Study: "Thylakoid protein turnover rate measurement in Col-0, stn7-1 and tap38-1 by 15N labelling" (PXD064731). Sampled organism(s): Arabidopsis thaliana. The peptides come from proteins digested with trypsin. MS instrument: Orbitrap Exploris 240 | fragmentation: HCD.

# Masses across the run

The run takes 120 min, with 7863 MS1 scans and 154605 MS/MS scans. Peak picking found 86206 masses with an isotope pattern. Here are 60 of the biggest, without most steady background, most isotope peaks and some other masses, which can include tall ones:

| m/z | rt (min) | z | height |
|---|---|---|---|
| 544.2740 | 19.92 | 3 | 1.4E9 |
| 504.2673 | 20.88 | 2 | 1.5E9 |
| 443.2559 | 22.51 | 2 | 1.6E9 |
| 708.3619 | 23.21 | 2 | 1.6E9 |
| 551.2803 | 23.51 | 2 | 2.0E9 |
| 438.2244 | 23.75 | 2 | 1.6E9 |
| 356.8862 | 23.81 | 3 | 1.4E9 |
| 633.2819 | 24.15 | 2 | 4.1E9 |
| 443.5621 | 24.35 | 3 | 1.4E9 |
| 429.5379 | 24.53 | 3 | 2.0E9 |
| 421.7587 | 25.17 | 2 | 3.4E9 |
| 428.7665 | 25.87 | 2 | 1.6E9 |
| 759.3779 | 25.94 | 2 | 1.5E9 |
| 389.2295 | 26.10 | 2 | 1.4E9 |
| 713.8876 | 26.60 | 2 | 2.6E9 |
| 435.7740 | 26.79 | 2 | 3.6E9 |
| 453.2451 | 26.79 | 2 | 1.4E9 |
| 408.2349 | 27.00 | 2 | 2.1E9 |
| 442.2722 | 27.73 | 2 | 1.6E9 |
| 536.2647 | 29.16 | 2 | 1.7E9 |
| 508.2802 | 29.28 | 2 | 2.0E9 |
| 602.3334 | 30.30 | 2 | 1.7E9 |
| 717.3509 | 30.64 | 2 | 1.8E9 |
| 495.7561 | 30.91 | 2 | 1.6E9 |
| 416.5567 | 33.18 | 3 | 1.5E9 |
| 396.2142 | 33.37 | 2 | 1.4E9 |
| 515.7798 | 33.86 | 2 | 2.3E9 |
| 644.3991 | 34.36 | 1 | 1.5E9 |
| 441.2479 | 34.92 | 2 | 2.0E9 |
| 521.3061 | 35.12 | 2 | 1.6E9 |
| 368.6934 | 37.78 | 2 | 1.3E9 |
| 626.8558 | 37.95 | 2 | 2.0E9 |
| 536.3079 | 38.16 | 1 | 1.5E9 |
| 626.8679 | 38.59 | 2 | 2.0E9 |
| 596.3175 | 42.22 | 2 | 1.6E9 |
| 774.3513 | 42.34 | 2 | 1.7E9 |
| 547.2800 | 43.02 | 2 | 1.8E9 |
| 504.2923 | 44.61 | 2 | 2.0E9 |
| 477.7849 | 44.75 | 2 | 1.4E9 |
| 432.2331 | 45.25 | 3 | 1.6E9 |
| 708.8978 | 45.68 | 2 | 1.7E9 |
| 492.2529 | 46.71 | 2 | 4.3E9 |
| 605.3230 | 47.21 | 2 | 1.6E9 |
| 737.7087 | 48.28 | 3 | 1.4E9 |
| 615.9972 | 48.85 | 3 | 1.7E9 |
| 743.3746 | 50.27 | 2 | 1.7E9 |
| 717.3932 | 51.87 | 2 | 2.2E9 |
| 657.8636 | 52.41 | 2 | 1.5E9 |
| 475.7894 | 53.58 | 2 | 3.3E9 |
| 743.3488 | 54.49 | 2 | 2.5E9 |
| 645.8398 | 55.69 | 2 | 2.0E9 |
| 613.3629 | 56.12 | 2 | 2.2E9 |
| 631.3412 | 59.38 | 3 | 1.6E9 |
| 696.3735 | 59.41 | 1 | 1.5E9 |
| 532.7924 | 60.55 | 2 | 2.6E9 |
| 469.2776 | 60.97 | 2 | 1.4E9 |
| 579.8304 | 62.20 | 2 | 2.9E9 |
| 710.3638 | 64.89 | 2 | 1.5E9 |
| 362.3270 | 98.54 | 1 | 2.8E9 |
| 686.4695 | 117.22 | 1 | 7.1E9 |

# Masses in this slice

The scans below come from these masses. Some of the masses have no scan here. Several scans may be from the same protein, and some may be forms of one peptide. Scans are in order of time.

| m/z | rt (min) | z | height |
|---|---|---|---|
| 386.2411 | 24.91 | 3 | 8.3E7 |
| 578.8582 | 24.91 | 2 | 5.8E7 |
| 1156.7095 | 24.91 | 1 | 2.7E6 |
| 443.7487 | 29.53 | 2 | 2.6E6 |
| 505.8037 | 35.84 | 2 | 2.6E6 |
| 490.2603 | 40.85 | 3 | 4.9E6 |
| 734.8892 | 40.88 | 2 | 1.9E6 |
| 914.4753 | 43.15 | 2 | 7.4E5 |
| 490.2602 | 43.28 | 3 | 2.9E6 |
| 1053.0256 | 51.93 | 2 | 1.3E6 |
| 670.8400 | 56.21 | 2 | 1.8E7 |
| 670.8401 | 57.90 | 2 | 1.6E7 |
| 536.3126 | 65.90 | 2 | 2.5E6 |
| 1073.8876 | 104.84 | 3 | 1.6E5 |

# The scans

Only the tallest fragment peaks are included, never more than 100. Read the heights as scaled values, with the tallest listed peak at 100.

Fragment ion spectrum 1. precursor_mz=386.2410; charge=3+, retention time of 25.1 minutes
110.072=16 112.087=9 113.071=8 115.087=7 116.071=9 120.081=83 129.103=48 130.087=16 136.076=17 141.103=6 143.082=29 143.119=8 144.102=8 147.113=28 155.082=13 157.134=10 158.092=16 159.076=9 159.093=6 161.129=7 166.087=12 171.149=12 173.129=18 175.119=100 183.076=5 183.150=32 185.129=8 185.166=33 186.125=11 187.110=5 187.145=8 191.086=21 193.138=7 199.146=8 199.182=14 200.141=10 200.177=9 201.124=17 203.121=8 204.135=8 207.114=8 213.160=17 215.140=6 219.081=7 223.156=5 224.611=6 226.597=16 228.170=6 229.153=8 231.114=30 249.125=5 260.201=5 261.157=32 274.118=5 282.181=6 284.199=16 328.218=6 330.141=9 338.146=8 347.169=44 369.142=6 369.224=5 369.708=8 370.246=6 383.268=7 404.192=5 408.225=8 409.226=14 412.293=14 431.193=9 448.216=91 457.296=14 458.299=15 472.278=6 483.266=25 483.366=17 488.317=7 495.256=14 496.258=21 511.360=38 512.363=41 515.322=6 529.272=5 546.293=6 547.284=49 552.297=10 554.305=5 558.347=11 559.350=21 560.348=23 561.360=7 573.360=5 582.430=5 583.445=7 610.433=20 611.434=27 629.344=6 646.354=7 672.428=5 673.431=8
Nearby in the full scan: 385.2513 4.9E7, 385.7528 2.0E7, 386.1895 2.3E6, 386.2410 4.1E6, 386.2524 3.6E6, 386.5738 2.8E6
Peptide: KVALVVVTGDR
Probability: 99%
Protein: ATP synthase gamma chain 1, chloroplastic (ATPC1, Q01908)
Labelled peaks: 175.119 [y1]; 448.216 [y4]; 547.284 [y5]; 347.169 [y3]; 511.360 [b5]; 610.433 [b6]; 483.366 [a5]; 158.092 [y1-NH3]; 284.199 [int(VAL)]; 412.293 [b4]; 200.177 [a2]; 112.087 [immonium R-NH3]; 431.193 [y4-NH3]; 330.141 [y3-NH3]; 646.354 [y6]; 383.268 [int(VALV)]; 224.611 [y4++]; 282.181 [b3-NH3]; 228.170 [b2]; 141.103 [b3-H2O++]; 529.272 [y5-H2O]

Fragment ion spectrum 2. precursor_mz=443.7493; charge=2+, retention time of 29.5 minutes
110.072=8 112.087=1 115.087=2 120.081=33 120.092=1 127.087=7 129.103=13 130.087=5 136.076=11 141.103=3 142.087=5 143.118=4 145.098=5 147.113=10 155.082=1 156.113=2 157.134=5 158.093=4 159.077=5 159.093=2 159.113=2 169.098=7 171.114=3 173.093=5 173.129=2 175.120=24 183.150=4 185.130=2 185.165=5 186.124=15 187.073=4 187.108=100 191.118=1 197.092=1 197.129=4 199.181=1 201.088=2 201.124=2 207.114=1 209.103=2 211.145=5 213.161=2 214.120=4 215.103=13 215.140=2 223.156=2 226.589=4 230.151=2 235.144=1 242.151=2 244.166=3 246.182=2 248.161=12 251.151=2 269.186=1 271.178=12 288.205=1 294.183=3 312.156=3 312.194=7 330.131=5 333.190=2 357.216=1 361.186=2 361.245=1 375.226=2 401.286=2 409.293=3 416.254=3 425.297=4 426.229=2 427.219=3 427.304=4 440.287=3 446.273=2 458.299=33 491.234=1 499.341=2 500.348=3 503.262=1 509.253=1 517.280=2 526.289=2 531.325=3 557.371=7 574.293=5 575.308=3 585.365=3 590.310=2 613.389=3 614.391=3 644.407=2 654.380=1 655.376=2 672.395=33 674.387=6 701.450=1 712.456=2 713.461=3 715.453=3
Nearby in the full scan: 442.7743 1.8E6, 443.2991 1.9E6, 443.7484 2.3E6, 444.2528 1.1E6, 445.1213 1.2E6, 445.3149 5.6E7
Peptide: DVDVPLTK
Probability: 99%
Protein: ATP synthase gamma chain 1, chloroplastic (ATPC1, Q01908)
Labelled peaks: 187.108 [a2]; 458.299 [y4]; 672.395 [y6]; 215.103 [b2]; 129.103 [y1-H2O]; 248.161 [y2]; 147.113 [y1]; 312.194 [int(PLT)]; 557.371 [y5]; 211.145 [int(PL)]; 330.131 [b3]; 130.087 [y1-NH3]; 183.150 [int(PL-CO)]; 197.129 [int(VP)]; 294.183 [int(PLT-H2O)]; 440.287 [y4-H2O]; 312.156 [int(DVP)]; 230.151 [y2-H2O]; 215.140 [int(LT)]; 654.380 [y6-H2O]; 361.245 [y3]; 197.092 [b2-H2O]

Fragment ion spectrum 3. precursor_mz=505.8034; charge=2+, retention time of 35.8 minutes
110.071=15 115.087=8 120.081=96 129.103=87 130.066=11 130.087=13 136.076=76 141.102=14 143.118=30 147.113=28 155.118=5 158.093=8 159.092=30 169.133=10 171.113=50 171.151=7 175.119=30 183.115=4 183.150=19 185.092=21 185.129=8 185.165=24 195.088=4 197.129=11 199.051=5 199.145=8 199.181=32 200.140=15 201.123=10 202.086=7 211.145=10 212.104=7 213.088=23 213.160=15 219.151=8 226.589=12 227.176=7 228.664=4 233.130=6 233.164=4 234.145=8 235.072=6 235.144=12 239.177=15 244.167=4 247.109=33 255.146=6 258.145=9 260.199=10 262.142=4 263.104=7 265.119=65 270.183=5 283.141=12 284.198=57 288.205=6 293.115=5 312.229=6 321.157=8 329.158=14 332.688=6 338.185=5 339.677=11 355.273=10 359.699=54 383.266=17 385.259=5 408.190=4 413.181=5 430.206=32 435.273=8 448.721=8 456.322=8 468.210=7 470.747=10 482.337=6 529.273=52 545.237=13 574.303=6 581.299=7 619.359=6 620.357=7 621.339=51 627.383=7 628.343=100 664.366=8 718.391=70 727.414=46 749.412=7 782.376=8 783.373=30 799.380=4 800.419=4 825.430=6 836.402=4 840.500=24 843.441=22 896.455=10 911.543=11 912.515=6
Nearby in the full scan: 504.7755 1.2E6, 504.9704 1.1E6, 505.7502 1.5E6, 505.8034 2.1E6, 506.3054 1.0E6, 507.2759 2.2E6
Peptide: VALVVVTGD(-h2o)R
Probability: 85%
Protein: ATP synthase gamma chain 1, chloroplastic (ATPC1, Q01908)
Labelled peaks: 628.343 [y6]; 284.198 [b3]; 529.273 [y5]; 171.113 [b2]; 727.414 [y7]; 430.206 [y4]; 143.118 [a2]; 175.119 [y1]; 840.500 [y8]; 383.266 [b4]; 329.158 [y3]; 911.543 [y9]; 355.273 [a4]; 258.145 [int(VTG)]; 158.093 [y1-NH3]; 482.337 [b5]; 312.229 [int(LVV)]; 413.181 [y4-NH3]

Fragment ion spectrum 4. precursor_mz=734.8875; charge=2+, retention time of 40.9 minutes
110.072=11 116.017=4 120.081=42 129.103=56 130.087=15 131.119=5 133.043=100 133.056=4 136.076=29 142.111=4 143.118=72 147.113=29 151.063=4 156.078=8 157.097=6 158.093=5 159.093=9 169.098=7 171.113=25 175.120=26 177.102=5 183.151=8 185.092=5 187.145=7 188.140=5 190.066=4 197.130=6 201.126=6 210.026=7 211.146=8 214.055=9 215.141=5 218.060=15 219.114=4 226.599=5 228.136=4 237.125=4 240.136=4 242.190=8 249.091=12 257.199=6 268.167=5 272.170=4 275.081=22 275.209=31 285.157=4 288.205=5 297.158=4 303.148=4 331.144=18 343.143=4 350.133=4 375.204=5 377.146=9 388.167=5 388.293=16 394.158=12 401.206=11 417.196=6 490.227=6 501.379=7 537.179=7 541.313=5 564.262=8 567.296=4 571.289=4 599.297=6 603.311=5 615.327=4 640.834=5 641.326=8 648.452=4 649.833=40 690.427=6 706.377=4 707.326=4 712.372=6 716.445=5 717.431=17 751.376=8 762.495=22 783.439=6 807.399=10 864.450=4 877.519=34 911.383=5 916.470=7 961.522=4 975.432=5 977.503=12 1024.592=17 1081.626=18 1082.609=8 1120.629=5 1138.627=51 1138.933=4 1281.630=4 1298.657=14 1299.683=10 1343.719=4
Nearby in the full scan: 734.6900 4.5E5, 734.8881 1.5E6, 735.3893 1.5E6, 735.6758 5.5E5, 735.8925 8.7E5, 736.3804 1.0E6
Peptide: GLC(cam)GGFN(deam)NFIIKK
Probability: 98%
Protein: ATP synthase gamma chain 1, chloroplastic (ATPC1, Q01908)
Labelled peaks: 133.043 [immonium C(cam)]; 143.118 [a2]; 129.103 [y1-H2O]; 1138.627 [y10]; 120.081 [immonium F]; 649.833 [y11++]; 877.519 [y7]; 275.209 [y2]; 147.113 [y1]; 171.113 [b2]; 275.081 [int(C(cam)GG)]; 762.495 [y6]; 331.144 [b3]; 1024.592 [y8]; 388.293 [y3]; 130.087 [y1-NH3]; 1298.657 [y11]; 377.146 [int(FN(deam)N)]; 641.326 [y11-NH3++]; 501.379 [y4]; 257.199 [y2-H2O]; 541.313 [y9++]; 388.167 [b4]; 375.204 [int(NFI)]; 706.377 [y12++]; 1281.630 [y11-NH3]; 648.452 [y5]; 303.148 [a3]

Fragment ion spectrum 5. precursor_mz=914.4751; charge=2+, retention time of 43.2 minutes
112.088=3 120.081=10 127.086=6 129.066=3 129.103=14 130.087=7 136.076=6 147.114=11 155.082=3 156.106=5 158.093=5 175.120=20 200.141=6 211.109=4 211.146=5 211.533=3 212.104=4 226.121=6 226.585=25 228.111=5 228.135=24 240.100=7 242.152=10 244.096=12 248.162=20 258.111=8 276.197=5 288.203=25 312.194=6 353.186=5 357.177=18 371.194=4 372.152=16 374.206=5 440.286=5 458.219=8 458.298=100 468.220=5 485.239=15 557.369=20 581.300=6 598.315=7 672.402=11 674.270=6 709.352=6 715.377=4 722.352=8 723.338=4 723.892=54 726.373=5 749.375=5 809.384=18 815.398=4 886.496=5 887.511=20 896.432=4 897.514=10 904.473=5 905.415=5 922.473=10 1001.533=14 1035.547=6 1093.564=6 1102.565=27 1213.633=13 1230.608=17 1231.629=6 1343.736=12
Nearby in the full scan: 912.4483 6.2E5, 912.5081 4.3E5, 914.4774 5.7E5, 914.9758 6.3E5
Relative to scan 2, this peptide measures about 941.45 Da heavier. The peaks in common include that scan's y1, y2, y4, y5 and y6.
Peptide: INEQLQTDDVDVPLTK
Probability: 99%
Protein: ATP synthase gamma chain 1, chloroplastic (ATPC1, Q01908)
Labelled peaks: 458.298 [y4]; 1102.565 [y10]; 228.135 [b2]; 248.162 [y2]; 557.369 [y5]; 357.177 [b3]; 1230.608 [y11]; 372.152 [int(NEQ)]; 485.239 [b4]; 1001.533 [y9]; 129.103 [y1-H2O]; 244.096 [int(NE)]; 672.402 [y6]; 147.114 [y1]; 242.152 [int(QL)]; 258.111 [int(EQ)]; 130.087 [y1-NH3]; 598.315 [b5]; 240.100 [int(EQ-H2O)]; 581.300 [b5-NH3]; 709.352 [b6-NH3]; 312.194 [int(PLT)]; 200.141 [a2]; 353.186 [int(EQL-H2O)]; 886.496 [y8]; 211.146 [int(PL)]; 440.286 [y4-H2O]; 726.373 [b6]; 211.109 [b2-NH3]; 371.194 [int(EQL)]

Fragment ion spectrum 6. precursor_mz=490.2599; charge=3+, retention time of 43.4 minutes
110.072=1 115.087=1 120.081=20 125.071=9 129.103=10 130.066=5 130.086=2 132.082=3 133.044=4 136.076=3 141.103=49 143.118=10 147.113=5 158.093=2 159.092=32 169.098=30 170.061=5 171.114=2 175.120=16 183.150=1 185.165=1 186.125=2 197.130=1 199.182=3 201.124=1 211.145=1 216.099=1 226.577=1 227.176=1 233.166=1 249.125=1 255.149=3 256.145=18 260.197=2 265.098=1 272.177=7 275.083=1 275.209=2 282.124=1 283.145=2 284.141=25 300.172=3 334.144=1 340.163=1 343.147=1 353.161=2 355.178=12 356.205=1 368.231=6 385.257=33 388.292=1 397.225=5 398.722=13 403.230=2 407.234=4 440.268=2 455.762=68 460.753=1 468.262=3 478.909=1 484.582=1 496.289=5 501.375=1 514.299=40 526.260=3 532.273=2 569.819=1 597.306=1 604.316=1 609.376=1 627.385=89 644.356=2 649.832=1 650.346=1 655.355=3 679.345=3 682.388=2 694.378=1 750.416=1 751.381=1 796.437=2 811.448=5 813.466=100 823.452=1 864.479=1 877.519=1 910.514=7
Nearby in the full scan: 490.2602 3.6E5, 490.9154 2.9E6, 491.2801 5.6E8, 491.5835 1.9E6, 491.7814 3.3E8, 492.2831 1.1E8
Peptide: GLC(cam)GGFN(deam)NFIIKK
Probability: 45%
Not ruled out: GLC(cam)GGFNN(deam)FIIKK (30%)
Positional isomers that this scan does not fully resolve.
Protein: ATP synthase gamma chain 1, chloroplastic (ATPC1, Q01908), if the peptide is right
Labelled peaks under the best match: 120.081 [immonium F]; 143.118 [a2]; 129.103 [y1-H2O]; 147.113 [y1]; 133.044 [immonium C(cam)]; 171.114 [b2]; 130.086 [y1-NH3]; 275.209 [y2]; 649.832 [y11++]; 388.292 [y3]; 501.375 [y4]; 877.519 [y7]; 569.819 [y10++]; 484.582 [prec-NH3+++]

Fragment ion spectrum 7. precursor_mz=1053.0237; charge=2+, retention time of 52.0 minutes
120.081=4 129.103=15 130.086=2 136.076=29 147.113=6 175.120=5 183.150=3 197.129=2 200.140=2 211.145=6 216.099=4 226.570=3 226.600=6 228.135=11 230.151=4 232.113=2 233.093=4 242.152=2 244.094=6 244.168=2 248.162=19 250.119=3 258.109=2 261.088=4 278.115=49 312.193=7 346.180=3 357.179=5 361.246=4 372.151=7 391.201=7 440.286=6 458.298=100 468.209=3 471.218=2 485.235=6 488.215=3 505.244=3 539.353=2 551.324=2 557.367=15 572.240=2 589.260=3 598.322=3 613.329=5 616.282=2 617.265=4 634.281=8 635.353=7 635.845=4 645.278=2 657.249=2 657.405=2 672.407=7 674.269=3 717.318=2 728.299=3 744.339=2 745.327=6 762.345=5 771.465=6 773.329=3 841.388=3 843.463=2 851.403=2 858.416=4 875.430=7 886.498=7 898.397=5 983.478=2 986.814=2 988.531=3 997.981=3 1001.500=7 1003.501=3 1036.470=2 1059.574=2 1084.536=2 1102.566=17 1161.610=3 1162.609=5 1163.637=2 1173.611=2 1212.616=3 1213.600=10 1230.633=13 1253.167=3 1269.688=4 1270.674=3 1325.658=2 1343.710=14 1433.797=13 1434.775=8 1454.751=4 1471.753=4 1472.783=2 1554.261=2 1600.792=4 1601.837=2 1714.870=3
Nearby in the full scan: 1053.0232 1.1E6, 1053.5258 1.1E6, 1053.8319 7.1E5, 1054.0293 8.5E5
Against scan 5, the neutral mass is about 277.10 Da heavier. Shared peaks include that scan's y1, y2, y4, y5, y8, y10 and y11. Shifted by that mass: that scan's b2 to 505.244 (b4 here), b3 to 634.281 (b5 here), b4 to 762.345 (b6 here), b5 to 875.430 (b7 here).
Peptide: YNINEQLQTDDVDVPLTK
Probability: 99%
Protein: ATP synthase gamma chain 1, chloroplastic (ATPC1, Q01908)
Labelled peaks: 458.298 [y4]; 278.115 [b2]; 136.076 [immonium Y]; 248.162 [y2]; 1102.566 [y10]; 129.103 [y1-H2O]; 557.367 [y5]; 1343.710 [y12]; 1230.633 [y11]; 228.135 [int(NI)]; 1213.600 [y11-NH3]; 634.281 [b5]; 391.201 [b3]; 372.151 [int(NEQ)]; 886.498 [y8]; 312.193 [int(PLT)]; 875.430 [b7]; 485.235 [int(INEQ)]; 440.286 [y4-H2O]; 147.113 [y1]; 771.465 [y7]; 745.327 [b6-NH3]; 244.094 [int(NE)]; 211.145 [int(PL)]; 762.345 [b6]; 357.179 [int(INE)]; 230.151 [y2-H2O]; 1600.792 [y14]; 617.265 [b5-NH3]; 261.088 [b2-NH3]; 1471.753 [y13]; 1454.751 [y13-NH3]; 361.246 [y3]; 858.416 [b7-NH3]; 216.099 [int(NE-CO)]; 1714.870 [y15]; 1212.616 [y11-H2O]; 1003.501 [b8]; 250.119 [a2]; 488.215 [b4-NH3]; 183.150 [int(PL-CO)]; 505.244 [b4]; 200.140 [int(NI-CO)]; 258.109 [int(EQ)]; 242.152 [int(QL)]; 130.086 [y1-NH3]; 197.129 [int(VP)]; 744.339 [b6-H2O]; 539.353 [y5-H2O]; 616.282 [b5-H2O]

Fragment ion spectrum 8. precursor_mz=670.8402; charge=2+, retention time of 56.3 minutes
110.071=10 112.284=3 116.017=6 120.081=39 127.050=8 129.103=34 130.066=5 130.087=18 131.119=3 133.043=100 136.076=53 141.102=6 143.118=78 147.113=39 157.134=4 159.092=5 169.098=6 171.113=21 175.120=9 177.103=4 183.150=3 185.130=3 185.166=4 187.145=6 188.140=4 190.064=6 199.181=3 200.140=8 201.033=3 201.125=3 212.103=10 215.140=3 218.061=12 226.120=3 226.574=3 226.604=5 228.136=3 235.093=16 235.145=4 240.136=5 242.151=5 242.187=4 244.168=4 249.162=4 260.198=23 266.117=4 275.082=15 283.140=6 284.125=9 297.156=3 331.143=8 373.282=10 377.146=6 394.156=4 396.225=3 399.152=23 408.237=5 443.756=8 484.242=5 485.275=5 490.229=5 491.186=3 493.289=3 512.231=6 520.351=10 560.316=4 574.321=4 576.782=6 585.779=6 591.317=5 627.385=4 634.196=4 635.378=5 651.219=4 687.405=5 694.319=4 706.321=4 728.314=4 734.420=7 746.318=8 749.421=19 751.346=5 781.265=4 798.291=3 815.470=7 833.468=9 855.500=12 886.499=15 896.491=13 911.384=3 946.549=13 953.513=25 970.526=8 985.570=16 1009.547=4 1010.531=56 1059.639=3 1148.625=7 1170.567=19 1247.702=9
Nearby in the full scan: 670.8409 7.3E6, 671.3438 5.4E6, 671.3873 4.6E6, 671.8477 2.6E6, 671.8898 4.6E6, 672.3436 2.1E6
Compared with scan 4, this peptide measures about 128.09 Da lighter. The peaks in common include that scan's b2, b3 and y1. Moved by the same mass: that scan's y3 to 260.198 (y2 here), y4 to 373.282 (y3 here), y5 to 520.351 (y4 here), y7 to 749.421 (y6 here), y8 to 896.491 (y7 here).
Peptide: GLC(cam)GGFNN(deam)FIIK
Probability: 95%
Protein: ATP synthase gamma chain 1, chloroplastic (ATPC1, Q01908)
Labelled peaks: 133.043 [immonium C(cam)]; 143.118 [a2]; 1010.531 [y9]; 147.113 [y1]; 120.081 [immonium F]; 129.103 [y1-H2O]; 953.513 [y8]; 260.198 [y2]; 171.113 [b2]; 1170.567 [y10]; 749.421 [y6]; 130.087 [y1-NH3]; 275.082 [int(C(cam)GG)]; 896.491 [y7]; 520.351 [y4]; 373.282 [y3]; 331.143 [b3]; 377.146 [int(FNN(deam))]; 635.378 [y5]; 490.229 [int(NN(deam)FI)]; 242.187 [y2-H2O]

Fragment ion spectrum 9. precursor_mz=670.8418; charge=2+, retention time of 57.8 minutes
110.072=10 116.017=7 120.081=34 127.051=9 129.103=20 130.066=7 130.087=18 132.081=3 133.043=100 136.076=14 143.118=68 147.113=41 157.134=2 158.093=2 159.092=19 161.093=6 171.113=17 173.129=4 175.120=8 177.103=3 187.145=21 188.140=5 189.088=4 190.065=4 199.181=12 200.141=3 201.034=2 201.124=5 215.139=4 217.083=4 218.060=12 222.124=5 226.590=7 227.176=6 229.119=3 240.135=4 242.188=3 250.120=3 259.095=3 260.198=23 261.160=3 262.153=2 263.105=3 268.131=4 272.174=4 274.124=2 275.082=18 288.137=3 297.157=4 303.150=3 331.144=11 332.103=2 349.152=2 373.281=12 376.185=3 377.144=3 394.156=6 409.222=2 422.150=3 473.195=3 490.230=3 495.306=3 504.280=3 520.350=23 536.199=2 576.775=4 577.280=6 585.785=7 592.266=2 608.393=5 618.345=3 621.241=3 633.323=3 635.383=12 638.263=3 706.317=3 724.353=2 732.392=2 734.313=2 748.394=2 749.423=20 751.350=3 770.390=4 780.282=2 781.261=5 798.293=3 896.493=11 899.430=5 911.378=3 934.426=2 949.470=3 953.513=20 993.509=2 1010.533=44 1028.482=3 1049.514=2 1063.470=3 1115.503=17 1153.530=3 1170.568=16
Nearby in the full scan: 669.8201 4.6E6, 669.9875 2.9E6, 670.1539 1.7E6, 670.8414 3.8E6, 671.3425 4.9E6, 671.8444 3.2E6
Same precursor as scan 8. The peaks in common include that scan's y3, y4, y5, y6, y7, y8, y9 and y10.
Peptide: GLC(cam)GGFNN(deam)FIIK
Probability: 98%
Protein: ATP synthase gamma chain 1, chloroplastic (ATPC1, Q01908)
Labelled peaks: 133.043 [immonium C(cam)]; 143.118 [a2]; 1010.533 [y9]; 147.113 [y1]; 120.081 [immonium F]; 520.350 [y4]; 260.198 [y2]; 129.103 [y1-H2O]; 953.513 [y8]; 749.423 [y6]; 130.087 [y1-NH3]; 275.082 [int(C(cam)GG)]; 171.113 [b2]; 1170.568 [y10]; 373.281 [y3]; 199.181 [int(II-CO)]; 218.060 [int(C(cam)G)]; 635.383 [y5]; 331.144 [b3]; 896.493 [y7]; 585.785 [y10++]; 577.280 [y10-NH3++]; 227.176 [int(II)]; 190.065 [int(C(cam)G-CO)]; 303.150 [a3]; 618.345 [y5-NH3]; 490.230 [int(NN(deam)FI)]; 422.150 [int(C(cam)GGF)]; 261.160 [int(FI)]; 377.144 [int(FNN(deam))]; 1063.470 [b10-H2O]; 242.188 [y2-H2O]; 1153.530 [y10-NH3]; 263.105 [int(N(deam)F)]; 732.392 [y6-NH3]; 274.124 [int(LC(cam))]; 993.509 [y9-NH3]

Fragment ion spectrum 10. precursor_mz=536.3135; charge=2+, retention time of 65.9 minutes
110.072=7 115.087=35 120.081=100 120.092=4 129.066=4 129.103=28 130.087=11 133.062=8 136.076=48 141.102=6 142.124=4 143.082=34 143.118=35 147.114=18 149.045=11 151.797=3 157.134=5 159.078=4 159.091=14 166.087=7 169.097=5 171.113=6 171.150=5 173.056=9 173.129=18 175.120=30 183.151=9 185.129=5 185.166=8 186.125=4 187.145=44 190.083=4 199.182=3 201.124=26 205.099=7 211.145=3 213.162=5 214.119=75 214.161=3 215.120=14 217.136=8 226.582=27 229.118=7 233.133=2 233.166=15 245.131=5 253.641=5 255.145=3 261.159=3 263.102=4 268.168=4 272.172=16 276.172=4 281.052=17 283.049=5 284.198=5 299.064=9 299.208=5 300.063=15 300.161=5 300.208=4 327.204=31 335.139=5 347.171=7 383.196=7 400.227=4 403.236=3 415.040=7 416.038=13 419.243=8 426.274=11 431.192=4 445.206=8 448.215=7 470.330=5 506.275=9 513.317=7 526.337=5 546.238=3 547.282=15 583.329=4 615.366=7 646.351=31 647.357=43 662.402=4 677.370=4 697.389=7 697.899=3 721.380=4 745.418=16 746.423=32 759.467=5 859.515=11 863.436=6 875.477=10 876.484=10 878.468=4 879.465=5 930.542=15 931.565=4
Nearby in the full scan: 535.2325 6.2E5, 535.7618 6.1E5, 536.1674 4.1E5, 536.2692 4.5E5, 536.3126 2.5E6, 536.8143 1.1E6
Against scan 1, this peptide measures about 85.09 Da lighter. Recurring here: scan 1's y1, y3, y4, y5 and y6. Shifted by that mass: scan 1's b2 to 143.082 (b1 here), b4 to 327.204 (b3 here), b5 to 426.274 (b4 here).
Peptide: (carb)-VALVVVTGDR
Probability: 85%
Protein: ATP synthase gamma chain 1, chloroplastic (ATPC1, Q01908)
Labelled peaks: 214.119 [b2]; 115.087 [a1]; 143.082 [b1]; 327.204 [b3]; 646.351 [y6]; 175.120 [y1]; 745.418 [y7]; 547.282 [y5]; 426.274 [b4]; 448.215 [y4]; 347.171 [y3]; 299.208 [a3]; 284.198 [int(ALV)]; 431.192 [y4-NH3]; 186.125 [a2]

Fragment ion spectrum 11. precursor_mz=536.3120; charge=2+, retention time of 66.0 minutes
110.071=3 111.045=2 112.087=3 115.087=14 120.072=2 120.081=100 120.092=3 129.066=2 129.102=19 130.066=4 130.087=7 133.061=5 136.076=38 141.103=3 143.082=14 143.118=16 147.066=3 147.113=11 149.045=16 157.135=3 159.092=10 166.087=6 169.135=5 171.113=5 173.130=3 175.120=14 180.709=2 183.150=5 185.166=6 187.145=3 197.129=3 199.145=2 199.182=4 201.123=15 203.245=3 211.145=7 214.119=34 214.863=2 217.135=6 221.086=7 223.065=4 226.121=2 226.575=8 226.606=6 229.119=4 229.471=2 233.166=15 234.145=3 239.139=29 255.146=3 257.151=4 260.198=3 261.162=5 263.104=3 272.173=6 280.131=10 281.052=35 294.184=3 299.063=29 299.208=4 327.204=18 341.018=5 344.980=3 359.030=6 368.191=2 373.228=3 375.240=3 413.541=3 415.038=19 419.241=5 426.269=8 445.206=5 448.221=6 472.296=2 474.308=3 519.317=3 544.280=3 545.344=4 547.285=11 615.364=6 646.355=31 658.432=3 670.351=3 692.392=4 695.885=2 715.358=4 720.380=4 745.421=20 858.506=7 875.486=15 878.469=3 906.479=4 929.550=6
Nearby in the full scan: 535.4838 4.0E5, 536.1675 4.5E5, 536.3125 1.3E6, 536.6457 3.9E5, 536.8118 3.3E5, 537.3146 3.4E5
Same precursor as scan 10 and at about the same time. Shared peaks include that scan's b2, b3, b4, y1, y4, y5, y6 and y7.
Peptide: (carb)-VALVVVTGDR
Probability: 85%
Protein: ATP synthase gamma chain 1, chloroplastic (ATPC1, Q01908)
Labelled peaks: 214.119 [b2]; 646.355 [y6]; 745.421 [y7]; 327.204 [b3]; 143.082 [b1]; 115.087 [a1]; 175.120 [y1]; 547.285 [y5]; 426.269 [b4]; 858.506 [y8]; 929.550 [y9]; 448.221 [y4]; 299.208 [a3]; 112.087 [immonium R-NH3]

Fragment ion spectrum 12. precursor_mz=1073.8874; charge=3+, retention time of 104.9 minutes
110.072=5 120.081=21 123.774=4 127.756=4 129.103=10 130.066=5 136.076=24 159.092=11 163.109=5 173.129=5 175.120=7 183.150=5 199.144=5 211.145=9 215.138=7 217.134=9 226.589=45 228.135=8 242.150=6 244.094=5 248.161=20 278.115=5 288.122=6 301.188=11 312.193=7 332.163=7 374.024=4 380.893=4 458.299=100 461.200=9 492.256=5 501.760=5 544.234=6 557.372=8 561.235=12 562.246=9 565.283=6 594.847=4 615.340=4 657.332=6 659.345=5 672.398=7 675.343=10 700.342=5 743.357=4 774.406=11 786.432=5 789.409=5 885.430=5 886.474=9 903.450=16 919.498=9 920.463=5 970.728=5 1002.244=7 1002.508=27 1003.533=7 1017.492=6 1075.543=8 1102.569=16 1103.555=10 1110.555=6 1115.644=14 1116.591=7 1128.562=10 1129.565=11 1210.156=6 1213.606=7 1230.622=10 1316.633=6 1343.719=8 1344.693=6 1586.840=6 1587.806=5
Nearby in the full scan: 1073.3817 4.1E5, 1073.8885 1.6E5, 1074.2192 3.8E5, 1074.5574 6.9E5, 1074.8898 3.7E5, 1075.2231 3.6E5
Relative to scan 7, this peptide measures about 1114.61 Da heavier. The peaks in common include that scan's y2, y4, y5, y10, y11 and y12.
Peptide: PFSETLVEVLYNINEQLQTDDVDVPLTK
Probability: 99%
Protein: ATP synthase gamma chain 1, chloroplastic (ATPC1, Q01908)
Labelled peaks: 458.299 [y4]; 1002.508 [b9]; 136.076 [immonium Y]; 120.081 [immonium F]; 248.161 [y2]; 903.450 [b8]; 1102.569 [y10]; 774.406 [b7]; 129.103 [y1-H2O]; 675.343 [b6]; 1230.622 [y11]; 461.200 [b4]; 886.474 [y8]; 562.246 [b5]; 217.134 [a2]; 211.145 [int(PL)]; 228.135 [int(NI)]; 557.372 [y5]; 1343.719 [y12]; 1213.606 [y11-NH3]; 332.163 [b3]; 312.193 [int(PLT)]; 672.398 [y6]; 215.138 [int(TL)]; 544.234 [b5-H2O]; 657.332 [b6-H2O]; 242.150 [int(QL)]; 492.256 [y9-H2O++]; 885.430 [b8-H2O]; 244.094 [int(NE)]; 183.150 [int(PL-CO)]; 278.115 [int(YN)]

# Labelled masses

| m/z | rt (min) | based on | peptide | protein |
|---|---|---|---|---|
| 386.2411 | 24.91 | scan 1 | KVALVVVTGDR | ATPC1 |
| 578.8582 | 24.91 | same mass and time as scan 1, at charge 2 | KVALVVVTGDR | ATPC1 |
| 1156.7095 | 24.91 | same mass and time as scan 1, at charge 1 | KVALVVVTGDR | ATPC1 |
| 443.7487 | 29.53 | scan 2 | DVDVPLTK | ATPC1 |
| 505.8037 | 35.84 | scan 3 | VALVVVTGD(-h2o)R | ATPC1 |
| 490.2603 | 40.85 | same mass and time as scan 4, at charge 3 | GLC(cam)GGFN(deam)NFIIKK | ATPC1 |
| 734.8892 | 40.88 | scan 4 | GLC(cam)GGFN(deam)NFIIKK | ATPC1 |
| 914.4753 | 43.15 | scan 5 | INEQLQTDDVDVPLTK | ATPC1 |
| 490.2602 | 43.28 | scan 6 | GLC(cam)GGFN(deam)NFIIKK (only a guess) | ATPC1, if the peptide is right |
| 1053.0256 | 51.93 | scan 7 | YNINEQLQTDDVDVPLTK | ATPC1 |
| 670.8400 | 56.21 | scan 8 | GLC(cam)GGFNN(deam)FIIK | ATPC1 |
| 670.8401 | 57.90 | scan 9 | GLC(cam)GGFNN(deam)FIIK | ATPC1 |
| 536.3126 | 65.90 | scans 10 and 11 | (carb)-VALVVVTGDR | ATPC1 |
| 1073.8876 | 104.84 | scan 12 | PFSETLVEVLYNINEQLQTDDVDVPLTK | ATPC1 |

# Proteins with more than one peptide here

- Scans 1, 2, 3, 4, 5, 7, 8, 9, 10, 11 and 12: 8 peptides of ATP synthase gamma chain 1, chloroplastic (ATPC1, Q01908). These scans cover residues 93-120 and 126-149 of its 373 residues. Scan 6 may belong here too.